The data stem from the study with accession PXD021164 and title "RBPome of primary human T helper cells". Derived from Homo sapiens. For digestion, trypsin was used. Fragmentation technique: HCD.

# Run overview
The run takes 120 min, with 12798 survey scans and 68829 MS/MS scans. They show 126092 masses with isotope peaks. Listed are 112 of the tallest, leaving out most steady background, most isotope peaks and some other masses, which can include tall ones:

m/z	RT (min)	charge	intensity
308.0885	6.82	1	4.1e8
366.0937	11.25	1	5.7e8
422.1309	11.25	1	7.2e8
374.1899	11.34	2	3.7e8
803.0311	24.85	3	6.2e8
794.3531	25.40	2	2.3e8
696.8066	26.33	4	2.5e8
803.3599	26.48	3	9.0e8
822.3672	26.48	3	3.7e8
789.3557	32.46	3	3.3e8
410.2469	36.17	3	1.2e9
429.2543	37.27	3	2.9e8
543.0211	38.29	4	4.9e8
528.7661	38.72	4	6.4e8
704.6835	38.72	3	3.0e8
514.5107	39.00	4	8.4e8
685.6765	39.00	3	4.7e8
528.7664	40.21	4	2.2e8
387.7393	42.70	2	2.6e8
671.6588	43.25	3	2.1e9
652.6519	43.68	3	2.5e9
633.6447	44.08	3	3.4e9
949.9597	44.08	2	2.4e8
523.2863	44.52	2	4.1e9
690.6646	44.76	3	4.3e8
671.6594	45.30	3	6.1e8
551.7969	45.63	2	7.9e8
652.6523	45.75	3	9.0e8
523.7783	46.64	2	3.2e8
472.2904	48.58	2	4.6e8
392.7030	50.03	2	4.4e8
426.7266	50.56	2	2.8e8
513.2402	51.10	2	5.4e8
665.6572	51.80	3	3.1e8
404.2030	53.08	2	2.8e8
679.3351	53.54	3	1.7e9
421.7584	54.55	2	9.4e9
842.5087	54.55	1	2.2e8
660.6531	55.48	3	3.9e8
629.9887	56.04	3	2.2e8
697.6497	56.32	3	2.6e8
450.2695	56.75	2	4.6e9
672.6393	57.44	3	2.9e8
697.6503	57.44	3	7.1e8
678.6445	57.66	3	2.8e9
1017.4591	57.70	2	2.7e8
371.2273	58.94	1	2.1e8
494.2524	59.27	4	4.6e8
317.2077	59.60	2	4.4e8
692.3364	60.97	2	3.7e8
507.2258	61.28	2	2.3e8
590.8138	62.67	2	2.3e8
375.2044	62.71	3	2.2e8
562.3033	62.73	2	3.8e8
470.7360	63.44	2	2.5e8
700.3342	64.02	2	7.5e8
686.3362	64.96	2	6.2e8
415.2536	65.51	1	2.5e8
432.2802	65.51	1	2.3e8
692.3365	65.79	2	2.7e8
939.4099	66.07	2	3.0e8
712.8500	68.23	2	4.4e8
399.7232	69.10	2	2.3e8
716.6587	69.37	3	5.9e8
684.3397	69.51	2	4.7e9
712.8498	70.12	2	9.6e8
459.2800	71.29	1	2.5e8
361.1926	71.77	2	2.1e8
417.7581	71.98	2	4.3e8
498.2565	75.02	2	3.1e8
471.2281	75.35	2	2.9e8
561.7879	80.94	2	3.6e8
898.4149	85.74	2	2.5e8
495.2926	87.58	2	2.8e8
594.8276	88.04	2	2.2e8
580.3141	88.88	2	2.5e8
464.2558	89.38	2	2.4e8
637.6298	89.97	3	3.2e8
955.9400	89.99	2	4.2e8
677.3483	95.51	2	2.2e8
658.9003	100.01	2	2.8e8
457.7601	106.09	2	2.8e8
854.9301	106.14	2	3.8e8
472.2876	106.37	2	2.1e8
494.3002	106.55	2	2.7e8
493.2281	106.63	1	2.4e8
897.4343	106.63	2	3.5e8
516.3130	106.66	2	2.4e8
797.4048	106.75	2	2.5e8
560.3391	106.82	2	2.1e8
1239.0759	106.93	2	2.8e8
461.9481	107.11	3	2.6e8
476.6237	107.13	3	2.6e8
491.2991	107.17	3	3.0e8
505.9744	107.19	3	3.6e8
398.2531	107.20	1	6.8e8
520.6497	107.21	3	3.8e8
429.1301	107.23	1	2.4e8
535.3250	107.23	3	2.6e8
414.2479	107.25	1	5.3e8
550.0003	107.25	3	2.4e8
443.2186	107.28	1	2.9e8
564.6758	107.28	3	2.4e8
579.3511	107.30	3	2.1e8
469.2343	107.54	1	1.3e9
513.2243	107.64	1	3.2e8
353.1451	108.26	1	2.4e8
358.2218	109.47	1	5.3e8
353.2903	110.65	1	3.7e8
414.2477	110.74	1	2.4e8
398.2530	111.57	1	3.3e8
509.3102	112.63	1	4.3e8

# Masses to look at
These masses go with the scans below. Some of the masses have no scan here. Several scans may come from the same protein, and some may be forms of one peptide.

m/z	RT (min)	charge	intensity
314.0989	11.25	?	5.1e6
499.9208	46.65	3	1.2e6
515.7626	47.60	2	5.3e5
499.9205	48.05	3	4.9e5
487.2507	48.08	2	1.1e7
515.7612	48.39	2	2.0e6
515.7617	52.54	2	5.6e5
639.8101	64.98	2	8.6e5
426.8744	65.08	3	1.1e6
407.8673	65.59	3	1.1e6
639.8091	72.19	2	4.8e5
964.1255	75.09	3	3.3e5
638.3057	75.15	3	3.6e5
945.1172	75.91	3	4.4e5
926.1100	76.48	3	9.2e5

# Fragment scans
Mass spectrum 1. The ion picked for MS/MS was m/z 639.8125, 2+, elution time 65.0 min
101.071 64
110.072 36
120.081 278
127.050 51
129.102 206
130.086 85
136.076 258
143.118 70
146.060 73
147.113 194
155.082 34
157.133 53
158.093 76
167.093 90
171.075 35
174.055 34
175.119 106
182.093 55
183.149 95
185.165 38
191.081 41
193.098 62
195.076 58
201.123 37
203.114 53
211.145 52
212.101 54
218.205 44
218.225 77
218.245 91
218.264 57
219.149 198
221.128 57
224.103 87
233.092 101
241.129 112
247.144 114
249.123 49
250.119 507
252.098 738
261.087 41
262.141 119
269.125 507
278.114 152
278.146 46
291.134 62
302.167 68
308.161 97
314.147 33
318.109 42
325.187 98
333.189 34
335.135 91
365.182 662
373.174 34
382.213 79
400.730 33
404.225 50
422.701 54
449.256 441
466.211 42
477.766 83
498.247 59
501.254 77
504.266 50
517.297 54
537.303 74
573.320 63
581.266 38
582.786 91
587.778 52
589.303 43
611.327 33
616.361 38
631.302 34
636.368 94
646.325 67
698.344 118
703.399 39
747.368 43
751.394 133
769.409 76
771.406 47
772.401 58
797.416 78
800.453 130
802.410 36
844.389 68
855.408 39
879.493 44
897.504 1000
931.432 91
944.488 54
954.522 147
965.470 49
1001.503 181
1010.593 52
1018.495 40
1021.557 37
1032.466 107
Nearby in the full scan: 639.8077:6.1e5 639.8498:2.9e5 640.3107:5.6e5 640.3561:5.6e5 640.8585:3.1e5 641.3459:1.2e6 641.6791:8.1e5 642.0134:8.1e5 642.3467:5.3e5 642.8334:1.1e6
Assigned peaks: 147.113 [y1]; 262.141 [y2]; 504.266 [y4]; 698.344 [y5]; 797.416 [y6]; 944.488 [y7]; 1001.503 [y8]; 501.254 [y8++]; 582.786 [y9++]; 278.114 [b2]; 335.135 [b3]; 581.266 [b5]; 129.102 [y1-H2O]; 130.086 [y1-NH3]; 373.174 [y3-H2O]; 261.087 [b2-NH3]; 318.109 [b3-NH3]; 250.119 [a2]; 631.302 [prec-NH3++]; 498.247 [int(GFVH(cam))]; 110.072 [imm. H]; 120.081 [imm. F]; 136.076 [imm. Y]
Putative peptide: NYGFVH(cam)IEDK, 40% or something else, 60%
From: RNA-binding protein 4 (RBM4, Q9BWF3) (or a close relative), if the peptide is right

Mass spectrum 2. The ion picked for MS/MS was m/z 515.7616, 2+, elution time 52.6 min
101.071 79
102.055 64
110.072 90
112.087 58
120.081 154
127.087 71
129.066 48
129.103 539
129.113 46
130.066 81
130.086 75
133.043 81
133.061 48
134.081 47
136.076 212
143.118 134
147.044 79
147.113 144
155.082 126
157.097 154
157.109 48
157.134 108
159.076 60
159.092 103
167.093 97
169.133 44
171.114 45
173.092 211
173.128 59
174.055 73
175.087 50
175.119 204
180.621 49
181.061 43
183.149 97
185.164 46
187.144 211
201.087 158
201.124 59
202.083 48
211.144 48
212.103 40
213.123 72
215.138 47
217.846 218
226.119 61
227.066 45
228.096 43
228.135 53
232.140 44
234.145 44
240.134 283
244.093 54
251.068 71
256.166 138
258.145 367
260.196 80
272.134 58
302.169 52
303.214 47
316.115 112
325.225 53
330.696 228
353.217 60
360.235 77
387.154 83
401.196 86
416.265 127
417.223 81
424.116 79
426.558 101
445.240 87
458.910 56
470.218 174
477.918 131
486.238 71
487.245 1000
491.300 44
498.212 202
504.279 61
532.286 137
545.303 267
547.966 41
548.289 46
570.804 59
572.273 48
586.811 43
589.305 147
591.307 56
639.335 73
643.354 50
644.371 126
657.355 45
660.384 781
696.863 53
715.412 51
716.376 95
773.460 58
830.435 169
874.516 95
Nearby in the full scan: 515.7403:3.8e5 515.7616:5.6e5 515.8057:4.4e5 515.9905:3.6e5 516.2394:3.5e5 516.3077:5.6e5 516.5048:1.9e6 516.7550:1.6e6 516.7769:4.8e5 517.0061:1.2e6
Assigned peaks: none made
Putative peptide: unidentified

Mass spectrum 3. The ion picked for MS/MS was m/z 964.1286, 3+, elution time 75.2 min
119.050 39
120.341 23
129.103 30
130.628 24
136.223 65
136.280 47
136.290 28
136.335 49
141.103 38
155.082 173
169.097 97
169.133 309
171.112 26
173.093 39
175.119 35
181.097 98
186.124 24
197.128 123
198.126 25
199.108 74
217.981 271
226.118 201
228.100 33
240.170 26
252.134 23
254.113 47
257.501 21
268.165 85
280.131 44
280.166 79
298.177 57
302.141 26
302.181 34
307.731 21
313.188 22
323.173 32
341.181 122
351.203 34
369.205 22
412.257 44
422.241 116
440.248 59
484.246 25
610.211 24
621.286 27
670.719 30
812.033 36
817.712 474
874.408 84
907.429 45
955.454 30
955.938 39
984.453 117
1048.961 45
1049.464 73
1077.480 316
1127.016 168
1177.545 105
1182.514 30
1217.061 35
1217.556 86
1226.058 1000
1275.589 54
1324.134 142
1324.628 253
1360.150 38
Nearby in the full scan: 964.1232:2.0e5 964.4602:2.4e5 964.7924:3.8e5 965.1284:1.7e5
Assigned peaks: 874.408 [y17++]; 955.938 [y18++]; 984.453 [y19++]; 1048.961 [y20++]; 1077.480 [y21++]; 1127.016 [y22++]; 1177.545 [y23++]; 1226.058 [y24++]; 1275.589 [y25++]; 1324.134 [y26++]; 173.093 [b2]; 341.181 [b4]; 440.248 [b5]; 1217.061 [y24-H2O++]; 1217.556 [y24-NH3++]; 155.082 [b2-H2O]; 226.118 [b3-H2O]; 323.173 [b4-H2O]; 422.241 [b5-H2O]; 313.188 [a4]; 412.257 [a5]; 141.103 [int(AP-CO)]; 169.097 [int(AP)]; 169.133 [int(PV-CO)]; 171.112 [int(PT-CO)]; 181.097 [int(PT-H2O)]; 197.128 [int(PV)]; 199.108 [int(PT)]; 268.165 [int(APV)]; 280.166 [int(VPT-H2O)]; 298.177 [int(VPT)]; 1049.464 [y20++ isotope]; 1324.628 [y26++ isotope]
Putative peptide: ATAPVPTVGEGYGYGHESELSQASAAARN, 90%
From: RNA-binding protein 4 (RBM4, Q9BWF3)

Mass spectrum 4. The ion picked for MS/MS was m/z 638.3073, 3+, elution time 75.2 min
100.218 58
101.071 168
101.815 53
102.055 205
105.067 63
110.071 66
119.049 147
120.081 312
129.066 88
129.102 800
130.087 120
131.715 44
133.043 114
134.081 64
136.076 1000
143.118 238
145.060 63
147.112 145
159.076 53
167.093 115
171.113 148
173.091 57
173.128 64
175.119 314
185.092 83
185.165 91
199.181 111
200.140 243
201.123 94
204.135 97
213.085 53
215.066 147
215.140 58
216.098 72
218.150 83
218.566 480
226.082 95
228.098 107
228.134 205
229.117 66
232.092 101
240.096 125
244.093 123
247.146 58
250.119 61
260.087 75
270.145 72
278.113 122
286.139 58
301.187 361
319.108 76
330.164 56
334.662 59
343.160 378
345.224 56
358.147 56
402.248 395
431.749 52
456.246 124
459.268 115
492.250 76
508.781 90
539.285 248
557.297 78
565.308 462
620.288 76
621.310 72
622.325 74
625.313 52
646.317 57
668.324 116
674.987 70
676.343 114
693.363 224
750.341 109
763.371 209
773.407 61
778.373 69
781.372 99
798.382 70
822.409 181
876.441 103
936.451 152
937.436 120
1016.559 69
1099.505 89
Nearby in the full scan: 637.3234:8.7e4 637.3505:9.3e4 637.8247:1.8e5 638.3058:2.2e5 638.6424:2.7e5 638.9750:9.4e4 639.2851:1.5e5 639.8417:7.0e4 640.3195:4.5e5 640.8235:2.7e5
Assigned peaks: 175.119 [y1]; 345.224 [y3]; 402.248 [y4]; 565.308 [y5]; 693.363 [y6]; 822.409 [y7]; 936.451 [y8]; 1099.505 [y9]; 228.134 [b2]; 343.160 [b3]; 456.246 [b4]; 557.297 [b5]; 676.343 [y6-NH3]; 539.285 [b5-H2O]; 668.324 [b6-H2O]; 129.102 [a1]; 200.140 [a2]; 129.066 [int(GA)]; 143.118 [int(AV-CO)]; 171.113 [int(AV)]; 201.123 [int(DL-CO)]; 215.140 [int(LT)]; 216.098 [int(NE-CO)]; 226.082 [int(NE-H2O)]; 229.117 [int(DL)]; 244.093 [int(NE)]; 250.119 [int(YN-CO)]; 278.113 [int(YN)]; 330.164 [int(DLT)]; 101.071 [imm. Q]; 102.055 [imm. E]; 136.076 [imm. Y]
Putative peptide: (cam)-VADLTEQYNEQYGAVR, 55% or VAD(cam)LTEQYNEQYGAVR, 15% or something else, 30%
From: RNA-binding protein 4 (RBM4, Q9BWF3), if the peptide is right

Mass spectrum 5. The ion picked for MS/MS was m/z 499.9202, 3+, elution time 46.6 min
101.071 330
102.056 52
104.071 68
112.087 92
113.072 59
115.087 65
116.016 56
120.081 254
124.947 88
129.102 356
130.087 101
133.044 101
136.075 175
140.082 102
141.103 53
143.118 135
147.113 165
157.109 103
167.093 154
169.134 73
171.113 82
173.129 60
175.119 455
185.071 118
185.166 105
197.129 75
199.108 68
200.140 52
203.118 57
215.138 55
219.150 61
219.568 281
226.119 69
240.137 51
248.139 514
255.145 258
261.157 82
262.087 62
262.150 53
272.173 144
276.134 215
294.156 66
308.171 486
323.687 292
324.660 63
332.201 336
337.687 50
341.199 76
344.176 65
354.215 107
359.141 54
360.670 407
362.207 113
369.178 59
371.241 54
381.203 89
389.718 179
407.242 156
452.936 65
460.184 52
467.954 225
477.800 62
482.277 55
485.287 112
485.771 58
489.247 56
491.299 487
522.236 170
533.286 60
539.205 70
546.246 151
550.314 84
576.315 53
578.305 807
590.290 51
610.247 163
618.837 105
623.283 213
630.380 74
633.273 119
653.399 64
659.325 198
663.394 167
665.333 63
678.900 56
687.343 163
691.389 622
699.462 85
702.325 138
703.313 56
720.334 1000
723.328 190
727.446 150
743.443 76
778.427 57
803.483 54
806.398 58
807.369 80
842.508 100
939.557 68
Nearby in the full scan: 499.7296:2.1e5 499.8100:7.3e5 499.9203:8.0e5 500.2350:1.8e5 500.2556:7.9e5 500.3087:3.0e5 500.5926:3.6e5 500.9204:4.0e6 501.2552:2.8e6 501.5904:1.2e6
Assigned peaks: 147.113 [y1]; 261.157 [y2]; 362.207 [y3]; 522.236 [y4]; 623.283 [y5]; 720.334 [y6]; 360.670 [y6++]; 807.369 [y7]; 171.113 [b1]; 308.171 [b2]; 407.242 [b3]; 578.305 [b5]; 691.389 [b6]; 778.427 [b7]; 389.718 [b7++]; 129.102 [y1-H2O]; 130.087 [y1-NH3]; 702.325 [y6-H2O]; 703.313 [y6-NH3]; 337.687 [b6-NH3++]; 381.203 [b7-NH3++]; 143.118 [a1]; 550.314 [a5]; 663.394 [a6]; 294.156 [int(HVG)]; 359.141 [int(PTC(cam))]; 460.184 [int(PTC(cam)T)]; 133.044 [imm. C(cam)]
Putative peptide: (cam)-LHVGNISPTC(cam)TNK, 55% or LH(cam)VGNISPTC(cam)TNK, 35%
From: RNA-binding protein 4 (RBM4, Q9BWF3)

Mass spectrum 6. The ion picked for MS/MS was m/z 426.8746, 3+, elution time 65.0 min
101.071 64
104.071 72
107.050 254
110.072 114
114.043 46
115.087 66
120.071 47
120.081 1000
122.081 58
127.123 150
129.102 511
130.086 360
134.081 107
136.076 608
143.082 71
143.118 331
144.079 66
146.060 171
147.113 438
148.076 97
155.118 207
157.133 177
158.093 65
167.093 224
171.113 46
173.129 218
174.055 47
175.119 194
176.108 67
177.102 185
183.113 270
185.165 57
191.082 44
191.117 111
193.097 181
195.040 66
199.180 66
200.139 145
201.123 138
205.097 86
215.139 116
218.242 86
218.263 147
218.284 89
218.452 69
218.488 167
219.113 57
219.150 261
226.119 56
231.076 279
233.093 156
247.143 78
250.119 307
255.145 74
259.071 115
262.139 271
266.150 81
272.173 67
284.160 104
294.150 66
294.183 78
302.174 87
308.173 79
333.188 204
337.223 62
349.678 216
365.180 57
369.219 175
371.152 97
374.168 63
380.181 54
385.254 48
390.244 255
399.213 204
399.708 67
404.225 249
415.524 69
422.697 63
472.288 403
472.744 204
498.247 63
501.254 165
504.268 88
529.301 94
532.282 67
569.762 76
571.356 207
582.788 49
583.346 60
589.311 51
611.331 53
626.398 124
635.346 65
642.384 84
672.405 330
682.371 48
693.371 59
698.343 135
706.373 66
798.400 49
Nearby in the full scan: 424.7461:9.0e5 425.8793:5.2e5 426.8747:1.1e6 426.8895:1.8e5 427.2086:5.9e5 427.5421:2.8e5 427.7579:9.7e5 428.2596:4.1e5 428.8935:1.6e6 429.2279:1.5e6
Assigned peaks: 147.113 [y1]; 262.139 [y2]; 504.268 [y4]; 698.343 [y5]; 349.678 [y5++]; 399.213 [y6++]; 472.744 [y7++]; 501.254 [y8++]; 582.788 [y9++]; 129.102 [y1-H2O]; 130.086 [y1-NH3]; 250.119 [a2]; 498.247 [int(GFVH(cam))]; 110.072 [imm. H]; 120.081 [imm. F]; 136.076 [imm. Y]
Putative peptide: NYGFVH(cam)IEDK, 85% or something else, 15%
From: RNA-binding protein 4 (RBM4, Q9BWF3) (or a close relative)

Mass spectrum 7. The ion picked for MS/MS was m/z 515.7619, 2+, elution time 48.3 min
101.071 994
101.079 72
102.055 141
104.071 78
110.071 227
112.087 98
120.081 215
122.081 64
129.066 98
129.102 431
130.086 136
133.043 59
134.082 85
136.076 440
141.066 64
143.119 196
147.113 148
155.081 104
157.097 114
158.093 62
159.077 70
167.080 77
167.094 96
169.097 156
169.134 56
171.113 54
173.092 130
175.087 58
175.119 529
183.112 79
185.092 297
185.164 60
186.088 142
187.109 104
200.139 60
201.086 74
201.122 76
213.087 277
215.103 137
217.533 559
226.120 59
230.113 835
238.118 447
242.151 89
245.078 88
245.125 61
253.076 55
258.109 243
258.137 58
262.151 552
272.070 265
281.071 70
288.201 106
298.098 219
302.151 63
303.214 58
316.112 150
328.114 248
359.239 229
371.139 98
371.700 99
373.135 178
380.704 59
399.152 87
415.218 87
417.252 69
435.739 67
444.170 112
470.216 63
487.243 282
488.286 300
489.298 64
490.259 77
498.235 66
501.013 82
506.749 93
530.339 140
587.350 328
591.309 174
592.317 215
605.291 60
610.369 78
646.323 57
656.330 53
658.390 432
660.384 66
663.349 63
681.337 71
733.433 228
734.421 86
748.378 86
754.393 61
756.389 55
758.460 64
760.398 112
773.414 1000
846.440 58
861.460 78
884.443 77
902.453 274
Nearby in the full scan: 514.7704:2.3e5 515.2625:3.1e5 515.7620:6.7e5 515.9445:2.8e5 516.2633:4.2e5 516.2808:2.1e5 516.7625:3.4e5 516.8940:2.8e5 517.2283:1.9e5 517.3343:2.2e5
Assigned peaks: 175.119 [y1]; 288.201 [y2]; 359.239 [y3]; 488.286 [y4]; 587.350 [y5]; 658.390 [y6]; 773.414 [y7]; 902.453 [y8]; 129.066 [b1]; 258.109 [b2]; 373.135 [b3]; 444.170 [b4]; 158.093 [y1-NH3]; 756.389 [y7-NH3]; 884.443 [y8-H2O]; 101.071 [a1]; 230.113 [a2]; 506.749 [prec-H2O++]; 316.112 [int(EDA)]; 102.055 [imm. E]; 112.087 [imm. R-NH3]
Putative peptide: (cam)-AEDAVEAIR, 85% or something else, 15%
From: RNA-binding protein 4 (RBM4, Q9BWF3) (or a close relative)

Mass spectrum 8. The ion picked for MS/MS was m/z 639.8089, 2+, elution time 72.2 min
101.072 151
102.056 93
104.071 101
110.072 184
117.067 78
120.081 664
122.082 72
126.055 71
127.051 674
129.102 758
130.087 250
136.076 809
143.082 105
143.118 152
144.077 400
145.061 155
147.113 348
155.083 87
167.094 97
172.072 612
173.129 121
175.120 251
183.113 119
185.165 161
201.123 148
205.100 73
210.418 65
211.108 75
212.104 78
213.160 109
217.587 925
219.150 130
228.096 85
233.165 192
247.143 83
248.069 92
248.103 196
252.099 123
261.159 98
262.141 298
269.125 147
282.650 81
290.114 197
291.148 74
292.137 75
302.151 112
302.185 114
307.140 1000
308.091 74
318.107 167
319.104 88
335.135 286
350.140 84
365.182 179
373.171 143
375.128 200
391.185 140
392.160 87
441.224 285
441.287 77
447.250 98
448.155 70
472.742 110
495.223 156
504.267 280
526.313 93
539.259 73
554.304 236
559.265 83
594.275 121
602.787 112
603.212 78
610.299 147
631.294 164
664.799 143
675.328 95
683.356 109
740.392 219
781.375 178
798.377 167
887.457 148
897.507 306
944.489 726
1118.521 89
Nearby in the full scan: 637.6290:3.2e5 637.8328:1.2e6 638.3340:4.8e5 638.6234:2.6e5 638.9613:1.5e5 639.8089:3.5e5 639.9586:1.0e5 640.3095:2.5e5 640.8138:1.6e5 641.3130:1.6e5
Same neutral mass as scan 6, in a different charge state, but 7 min later. A modification may sit on another residue here, which would move the fragments between the two sites. The peaks in common include that scan's y1, y2 and y4.
Assigned peaks: 147.113 [y1]; 262.141 [y2]; 391.185 [y3]; 504.267 [y4]; 740.392 [y6]; 887.457 [y7]; 944.489 [y8]; 472.742 [y8++]; 172.072 [b1]; 335.135 [b2]; 392.160 [b3]; 129.102 [y1-H2O]; 130.087 [y1-NH3]; 373.171 [y3-H2O]; 318.107 [b2-NH3]; 375.128 [b3-NH3]; 144.077 [a1]; 307.140 [a2]; 631.294 [prec-NH3++]; 219.150 [int(FV-CO)]; 247.143 [int(FV)]; 441.224 [int(GFVH)]; 495.223 [int(HIED)]; 102.056 [imm. E]; 110.072 [imm. H]; 120.081 [imm. F]; 136.076 [imm. Y]
Putative peptide: (cam)-NYGFVHIEDK, 80% or something else, 20%
From: RNA-binding protein 4 (RBM4, Q9BWF3) (or a close relative), if the peptide is right

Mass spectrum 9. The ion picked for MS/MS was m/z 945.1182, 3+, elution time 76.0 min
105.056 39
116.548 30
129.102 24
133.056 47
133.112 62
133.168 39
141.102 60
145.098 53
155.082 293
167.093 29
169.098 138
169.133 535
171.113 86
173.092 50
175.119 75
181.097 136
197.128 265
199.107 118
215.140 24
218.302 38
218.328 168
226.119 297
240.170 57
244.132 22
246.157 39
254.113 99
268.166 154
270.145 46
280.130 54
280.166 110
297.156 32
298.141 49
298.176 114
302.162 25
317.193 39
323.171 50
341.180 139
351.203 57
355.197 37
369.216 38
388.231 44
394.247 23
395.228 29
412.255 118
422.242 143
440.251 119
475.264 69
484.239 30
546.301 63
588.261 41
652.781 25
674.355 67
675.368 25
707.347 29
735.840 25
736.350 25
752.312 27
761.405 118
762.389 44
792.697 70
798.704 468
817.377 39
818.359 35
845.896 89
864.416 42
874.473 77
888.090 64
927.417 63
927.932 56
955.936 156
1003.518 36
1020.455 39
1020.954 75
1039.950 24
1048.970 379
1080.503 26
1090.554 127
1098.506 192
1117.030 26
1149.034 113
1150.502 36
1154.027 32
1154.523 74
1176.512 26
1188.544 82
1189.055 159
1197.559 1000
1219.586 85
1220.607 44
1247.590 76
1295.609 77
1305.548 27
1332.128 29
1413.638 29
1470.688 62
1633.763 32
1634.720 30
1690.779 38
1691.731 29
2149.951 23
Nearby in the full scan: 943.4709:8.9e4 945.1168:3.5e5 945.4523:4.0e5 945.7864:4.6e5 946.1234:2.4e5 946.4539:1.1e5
Relative to scan 3, the neutral mass is about 57.03 Da lighter. Shared peaks include scan 3's b2, b4 and b5. Moved by the same mass, divided by the ion's charge: scan 3's y17++ to 845.896 (y16++ here), y18++ to 927.417 (y17++ here), y19++ to 955.936 (y18++ here), y20++ to 1020.455 (y19++ here), y21++ to 1048.970 (y20++ here).
Assigned peaks: 175.119 [y1]; 246.157 [y2]; 317.193 [y3]; 388.231 [y4]; 475.264 [y5]; 546.301 [y6]; 674.355 [y7]; 874.473 [y9]; 1003.518 [y10]; 1090.554 [y11]; 1219.586 [y12]; 707.347 [y13++]; 1470.688 [y14]; 735.840 [y14++]; 1633.763 [y15]; 817.377 [y15++]; 1690.779 [y16]; 845.896 [y16++]; 927.417 [y17++]; 955.936 [y18++]; 1020.455 [y19++]; 1048.970 [y20++]; 1098.506 [y21++]; 1149.034 [y22++]; 1197.559 [y23++]; 1295.609 [y25++]; 173.092 [b2]; 244.132 [b3]; 341.180 [b4]; 440.251 [b5]; 1080.503 [b21++]; 1039.950 [y20-H2O++]; 1188.544 [y23-H2O++]; 1189.055 [y23-NH3++]; 155.082 [b2-H2O]; 226.119 [b3-H2O]; 323.171 [b4-H2O]; 422.242 [b5-H2O]; 145.098 [a2]; 412.255 [a5]; 141.102 [int(AP-CO)]; 169.098 [int(AP)]; 169.133 [int(PV-CO)]; 171.113 [int(PT-CO)]; 181.097 [int(PT-H2O)]; 197.128 [int(PV)]; 199.107 [int(PT)]; 268.166 [int(APV)]; 270.145 [int(TAP)]; 280.166 [int(VPT-H2O)]; 298.176 [int(VPT)]; 355.197 [int(PTVG)]; 369.216 [int(TAPV)]; 395.228 [int(PVPT)]; 484.239 [int(PTVGE)]; 1020.954 [y19++ isotope]
Putative peptide: ATAPVPTVGEGYGYGH(cam)ESELSQASAAAR, 90%
From: RNA-binding protein 4 (RBM4, Q9BWF3)

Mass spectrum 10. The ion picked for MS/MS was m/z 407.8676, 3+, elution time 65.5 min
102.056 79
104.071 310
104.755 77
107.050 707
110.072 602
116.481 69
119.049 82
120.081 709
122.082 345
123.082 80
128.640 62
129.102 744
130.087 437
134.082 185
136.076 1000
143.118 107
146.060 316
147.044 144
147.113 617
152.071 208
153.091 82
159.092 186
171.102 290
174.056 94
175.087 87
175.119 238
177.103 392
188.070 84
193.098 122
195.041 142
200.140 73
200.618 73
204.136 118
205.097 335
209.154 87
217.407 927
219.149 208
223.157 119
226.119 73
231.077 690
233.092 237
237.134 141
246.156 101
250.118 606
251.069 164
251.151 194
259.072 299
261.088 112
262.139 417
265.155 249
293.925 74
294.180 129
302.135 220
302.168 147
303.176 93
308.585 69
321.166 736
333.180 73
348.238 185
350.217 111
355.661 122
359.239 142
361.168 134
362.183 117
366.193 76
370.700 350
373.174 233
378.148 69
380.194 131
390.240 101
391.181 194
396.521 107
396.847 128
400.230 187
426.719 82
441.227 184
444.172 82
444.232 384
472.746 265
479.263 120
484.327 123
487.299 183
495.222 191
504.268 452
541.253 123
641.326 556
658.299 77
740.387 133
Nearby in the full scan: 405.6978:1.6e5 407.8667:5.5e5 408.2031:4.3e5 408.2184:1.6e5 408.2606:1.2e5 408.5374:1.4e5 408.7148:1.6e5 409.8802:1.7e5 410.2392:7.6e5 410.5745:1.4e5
Against scan 6, this peptide measures about 57.02 Da lighter. Recurring here: scan 6's y1, y2 and y4. Shifted by that mass, divided by the ion's charge: scan 6's y5 to 641.326, y5++ to 321.166, y6++ to 370.700, y7++ to 444.232, y8++ to 472.746.
Assigned peaks: 147.113 [y1]; 262.139 [y2]; 391.181 [y3]; 504.268 [y4]; 641.326 [y5]; 321.166 [y5++]; 740.387 [y6]; 370.700 [y6++]; 444.232 [y7++]; 472.746 [y8++]; 129.102 [y1-H2O]; 130.087 [y1-NH3]; 373.174 [y3-H2O]; 362.183 [y6-NH3++]; 261.088 [b2-NH3]; 250.118 [a2]; 350.217 [int(VHI)]; 380.194 [int(HIE)]; 441.227 [int(GFVH)]; 479.263 [int(VHIE)]; 495.222 [int(HIED)]; 102.056 [imm. E]; 110.072 [imm. H]; 120.081 [imm. F]; 136.076 [imm. Y]
Putative peptide: NYGFVHIEDK, 99%
From: RNA-binding protein 4 (RBM4, Q9BWF3) (or a close relative)

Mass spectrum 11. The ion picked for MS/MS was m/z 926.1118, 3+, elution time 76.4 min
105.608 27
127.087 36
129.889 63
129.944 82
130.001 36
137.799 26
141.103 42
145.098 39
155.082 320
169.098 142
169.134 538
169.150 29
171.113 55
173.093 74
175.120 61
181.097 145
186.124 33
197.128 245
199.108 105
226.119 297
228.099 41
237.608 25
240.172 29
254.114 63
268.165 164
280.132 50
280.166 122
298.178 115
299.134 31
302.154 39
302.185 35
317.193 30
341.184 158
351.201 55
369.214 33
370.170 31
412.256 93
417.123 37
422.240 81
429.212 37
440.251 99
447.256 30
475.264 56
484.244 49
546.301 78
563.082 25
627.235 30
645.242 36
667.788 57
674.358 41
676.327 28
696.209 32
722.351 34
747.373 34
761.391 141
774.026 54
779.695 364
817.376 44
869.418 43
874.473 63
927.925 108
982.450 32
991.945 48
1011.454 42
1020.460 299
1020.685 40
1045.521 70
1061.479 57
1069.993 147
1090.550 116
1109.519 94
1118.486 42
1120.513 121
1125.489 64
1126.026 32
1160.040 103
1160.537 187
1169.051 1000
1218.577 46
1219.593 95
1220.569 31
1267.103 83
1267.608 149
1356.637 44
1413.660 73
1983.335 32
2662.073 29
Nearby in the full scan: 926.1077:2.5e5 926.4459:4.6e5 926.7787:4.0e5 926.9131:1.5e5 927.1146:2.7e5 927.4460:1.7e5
Relative to scan 9, this peptide measures about 57.02 Da lighter. Shared peaks include that scan's y1, y3, y5, y6, y7, y9, y11 and y12. Shifted by that mass, divided by the ion's charge: scan 9's y14 to 1413.660, y16++ to 817.376, y19++ to 991.945, y20++ to 1020.460, y21++ to 1069.993.
Assigned peaks: 175.120 [y1]; 317.193 [y3]; 475.264 [y5]; 546.301 [y6]; 674.358 [y7]; 761.391 [y8]; 874.473 [y9]; 1090.550 [y11]; 1219.593 [y12]; 1356.637 [y13]; 1413.660 [y14]; 817.376 [y16++]; 991.945 [y19++]; 1020.460 [y20++]; 1069.993 [y21++]; 1120.513 [y22++]; 1169.051 [y23++]; 1218.577 [y24++]; 1267.103 [y25++]; 173.093 [b2]; 341.184 [b4]; 440.251 [b5]; 1011.454 [y20-H2O++]; 1061.479 [y21-NH3++]; 1160.040 [y23-H2O++]; 1160.537 [y23-NH3++]; 155.082 [b2-H2O]; 226.119 [b3-H2O]; 422.240 [b5-H2O]; 145.098 [a2]; 412.256 [a5]; 141.103 [int(AP-CO)]; 169.098 [int(AP)]; 169.134 [int(PV-CO)]; 171.113 [int(PT-CO)]; 181.097 [int(PT-H2O)]; 197.128 [int(PV)]; 199.108 [int(PT)]; 268.165 [int(APV)]; 280.166 [int(VPT-H2O)]; 298.178 [int(VPT)]; 369.214 [int(TAPV)]; 484.244 [int(PTVGE)]; 1267.608 [y25++ isotope]
Putative peptide: ATAPVPTVGEGYGYGHESELSQASAAAR, 99%
From: RNA-binding protein 4 (RBM4, Q9BWF3)

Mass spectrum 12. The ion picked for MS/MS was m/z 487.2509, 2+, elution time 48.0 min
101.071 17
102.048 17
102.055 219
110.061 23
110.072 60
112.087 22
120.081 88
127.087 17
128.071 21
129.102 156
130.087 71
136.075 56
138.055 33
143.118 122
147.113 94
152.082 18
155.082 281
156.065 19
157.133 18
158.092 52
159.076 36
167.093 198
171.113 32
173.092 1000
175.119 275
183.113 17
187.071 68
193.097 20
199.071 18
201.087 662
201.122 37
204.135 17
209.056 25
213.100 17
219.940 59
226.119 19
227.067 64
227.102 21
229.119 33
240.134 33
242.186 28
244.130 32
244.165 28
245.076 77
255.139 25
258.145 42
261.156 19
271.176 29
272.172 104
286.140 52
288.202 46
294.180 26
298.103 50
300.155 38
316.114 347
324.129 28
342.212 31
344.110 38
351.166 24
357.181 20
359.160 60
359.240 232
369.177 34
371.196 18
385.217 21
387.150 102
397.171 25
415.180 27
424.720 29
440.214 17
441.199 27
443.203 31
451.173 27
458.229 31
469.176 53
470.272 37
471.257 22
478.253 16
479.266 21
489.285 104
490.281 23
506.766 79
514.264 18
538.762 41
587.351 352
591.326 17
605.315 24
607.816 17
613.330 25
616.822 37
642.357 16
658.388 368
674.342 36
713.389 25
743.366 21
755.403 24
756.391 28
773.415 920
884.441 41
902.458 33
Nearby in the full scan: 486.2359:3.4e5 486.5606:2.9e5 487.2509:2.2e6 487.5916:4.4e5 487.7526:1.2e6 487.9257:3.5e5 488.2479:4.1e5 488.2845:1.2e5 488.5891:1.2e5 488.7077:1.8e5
Against scan 7, the neutral mass is about 57.02 Da lighter. Shared peaks include scan 7's y1, y2, y3, y5, y6, y7 and y8. Shifted by that mass: that scan's b2 to 201.087, b3 to 316.114, b4 to 387.150.
Assigned peaks: 175.119 [y1]; 288.202 [y2]; 359.240 [y3]; 587.351 [y5]; 294.180 [y5++]; 658.388 [y6]; 773.415 [y7]; 902.458 [y8]; 201.087 [b2]; 316.114 [b3]; 387.150 [b4]; 158.092 [y1-NH3]; 271.176 [y2-NH3]; 342.212 [y3-NH3]; 470.272 [y4-H2O]; 471.257 [y4-NH3]; 755.403 [y7-H2O]; 756.391 [y7-NH3]; 884.441 [y8-H2O]; 298.103 [b3-H2O]; 173.092 [a2]; 143.118 [int(AV-CO)]; 159.076 [int(DA-CO)]; 171.113 [int(AV)]; 187.071 [int(DA)]; 201.122 [int(VE-CO)]; 227.067 [int(ED-H2O)]; 229.119 [int(VE)]; 245.076 [int(ED)]; 286.140 [int(DAV)]; 300.155 [int(AVE)]; 415.180 [int(EDAV)]; 102.055 [imm. E]; 112.087 [imm. R-NH3]
Putative peptide: AEDAVEAIR, 99%
From: RNA-binding protein 4 (RBM4, Q9BWF3) (or a close relative)

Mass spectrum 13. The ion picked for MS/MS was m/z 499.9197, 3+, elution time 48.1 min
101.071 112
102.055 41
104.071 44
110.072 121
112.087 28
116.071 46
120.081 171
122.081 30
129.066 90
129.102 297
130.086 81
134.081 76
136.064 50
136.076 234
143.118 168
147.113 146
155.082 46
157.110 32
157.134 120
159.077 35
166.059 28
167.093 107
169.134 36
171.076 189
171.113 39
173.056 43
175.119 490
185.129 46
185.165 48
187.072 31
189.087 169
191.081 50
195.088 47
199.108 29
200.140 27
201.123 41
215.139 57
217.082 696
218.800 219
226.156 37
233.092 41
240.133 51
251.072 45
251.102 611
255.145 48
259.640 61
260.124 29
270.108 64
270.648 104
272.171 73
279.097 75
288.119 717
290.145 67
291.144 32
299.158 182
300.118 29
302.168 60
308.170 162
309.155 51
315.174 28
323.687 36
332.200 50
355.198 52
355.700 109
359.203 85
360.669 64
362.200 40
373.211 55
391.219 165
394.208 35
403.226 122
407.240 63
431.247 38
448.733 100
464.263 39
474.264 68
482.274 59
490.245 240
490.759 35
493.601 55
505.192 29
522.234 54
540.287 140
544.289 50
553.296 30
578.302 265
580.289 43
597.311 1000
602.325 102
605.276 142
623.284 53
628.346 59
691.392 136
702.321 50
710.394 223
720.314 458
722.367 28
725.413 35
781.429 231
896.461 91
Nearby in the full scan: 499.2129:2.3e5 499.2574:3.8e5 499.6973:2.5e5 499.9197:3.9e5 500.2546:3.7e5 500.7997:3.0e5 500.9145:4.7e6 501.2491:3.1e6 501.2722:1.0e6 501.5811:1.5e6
Assigned peaks: 147.113 [y1]; 362.200 [y3]; 522.234 [y4]; 623.284 [y5]; 360.669 [y6++]; 171.113 [b1]; 308.170 [b2]; 407.240 [b3]; 464.263 [b4]; 578.302 [b5]; 691.392 [b6]; 129.102 [y1-H2O]; 130.086 [y1-NH3]; 605.276 [y5-H2O]; 702.321 [y6-H2O]; 143.118 [a1]; 110.072 [imm. H]
Putative peptide: (cam)-LHVGNISPTC(cam)TNK, 30% or LH(cam)VGNISPTC(cam)TNK, 10% or something else, 60%
From: RNA-binding protein 4 (RBM4, Q9BWF3), if the peptide is right

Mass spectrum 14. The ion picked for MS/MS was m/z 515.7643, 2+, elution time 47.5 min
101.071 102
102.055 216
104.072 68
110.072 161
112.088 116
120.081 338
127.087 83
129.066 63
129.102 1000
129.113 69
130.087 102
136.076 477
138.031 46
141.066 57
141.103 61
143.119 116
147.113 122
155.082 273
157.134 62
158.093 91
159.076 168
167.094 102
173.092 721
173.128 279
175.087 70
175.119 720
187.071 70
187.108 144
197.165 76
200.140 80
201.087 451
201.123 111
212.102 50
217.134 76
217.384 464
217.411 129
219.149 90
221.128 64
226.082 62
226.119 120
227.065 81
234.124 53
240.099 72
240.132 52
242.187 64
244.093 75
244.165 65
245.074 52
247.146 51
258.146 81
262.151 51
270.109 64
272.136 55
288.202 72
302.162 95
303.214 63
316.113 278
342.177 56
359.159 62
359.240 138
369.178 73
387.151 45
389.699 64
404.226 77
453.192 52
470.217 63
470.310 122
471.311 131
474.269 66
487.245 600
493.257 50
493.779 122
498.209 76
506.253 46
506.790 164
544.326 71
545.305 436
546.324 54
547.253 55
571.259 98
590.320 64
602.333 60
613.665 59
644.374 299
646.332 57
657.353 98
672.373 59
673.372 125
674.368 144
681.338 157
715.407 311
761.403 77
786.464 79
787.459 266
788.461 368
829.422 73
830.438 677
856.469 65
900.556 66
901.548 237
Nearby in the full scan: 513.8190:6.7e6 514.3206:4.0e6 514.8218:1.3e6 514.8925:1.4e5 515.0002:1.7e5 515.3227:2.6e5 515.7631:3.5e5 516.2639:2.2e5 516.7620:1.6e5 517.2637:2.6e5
The same precursor as scan 7. A modification may sit on another residue here, which would move the fragments between the two sites. The peaks in common include that scan's y1, y2 and y3.
Assigned peaks: 175.119 [y1]; 288.202 [y2]; 359.240 [y3]; 545.305 [y4]; 644.374 [y5]; 715.407 [y6]; 830.438 [y7]; 201.087 [b2]; 316.113 [b3]; 387.151 [b4]; 158.093 [y1-NH3]; 173.092 [a2]; 359.159 [a4]; 102.055 [imm. E]; 112.088 [imm. R-NH3]; 129.113 [imm. R]
Putative peptide: AEDAVE(cam)AIR, 90%
From: RNA-binding protein 4 (RBM4, Q9BWF3) (or a close relative)

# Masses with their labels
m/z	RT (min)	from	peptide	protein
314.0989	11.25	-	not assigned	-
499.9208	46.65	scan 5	(cam)-LHVGNISPTC(cam)TNK (site uncertain)	RBM4
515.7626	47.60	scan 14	AEDAVE(cam)AIR	RBM4 (or a close relative)
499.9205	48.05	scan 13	(cam)-LHVGNISPTC(cam)TNK (only a guess)	RBM4, if the peptide is right
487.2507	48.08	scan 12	AEDAVEAIR	RBM4 (or a close relative)
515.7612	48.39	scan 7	(cam)-AEDAVEAIR	RBM4 (or a close relative)
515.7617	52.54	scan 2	not assigned	-
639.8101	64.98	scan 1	NYGFVH(cam)IEDK (only a guess)	RBM4 (or a close relative), if the peptide is right
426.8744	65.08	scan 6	NYGFVH(cam)IEDK	RBM4 (or a close relative)
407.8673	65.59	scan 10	NYGFVHIEDK	RBM4 (or a close relative)
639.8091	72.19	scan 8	(cam)-NYGFVHIEDK (uncertain)	RBM4 (or a close relative), if the peptide is right
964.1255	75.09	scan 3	ATAPVPTVGEGYGYGHESELSQASAAARN	RBM4
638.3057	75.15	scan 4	(cam)-VADLTEQYNEQYGAVR (uncertain)	RBM4, if the peptide is right
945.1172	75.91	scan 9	ATAPVPTVGEGYGYGH(cam)ESELSQASAAAR	RBM4
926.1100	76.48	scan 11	ATAPVPTVGEGYGYGHESELSQASAAAR	RBM4

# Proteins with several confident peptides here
- Scans 3, 5, 6, 7, 9, 10, 11, 12 and 14: 5 peptides of RNA-binding protein 4 (RBM4, Q9BWF3). These scans cover residues 36-45, 80-92, 121-129 and 314-342 of its 364 residues. 2 of the peptides could also come from a close relative. Scans 1, 4, 8 and 13 may belong here too.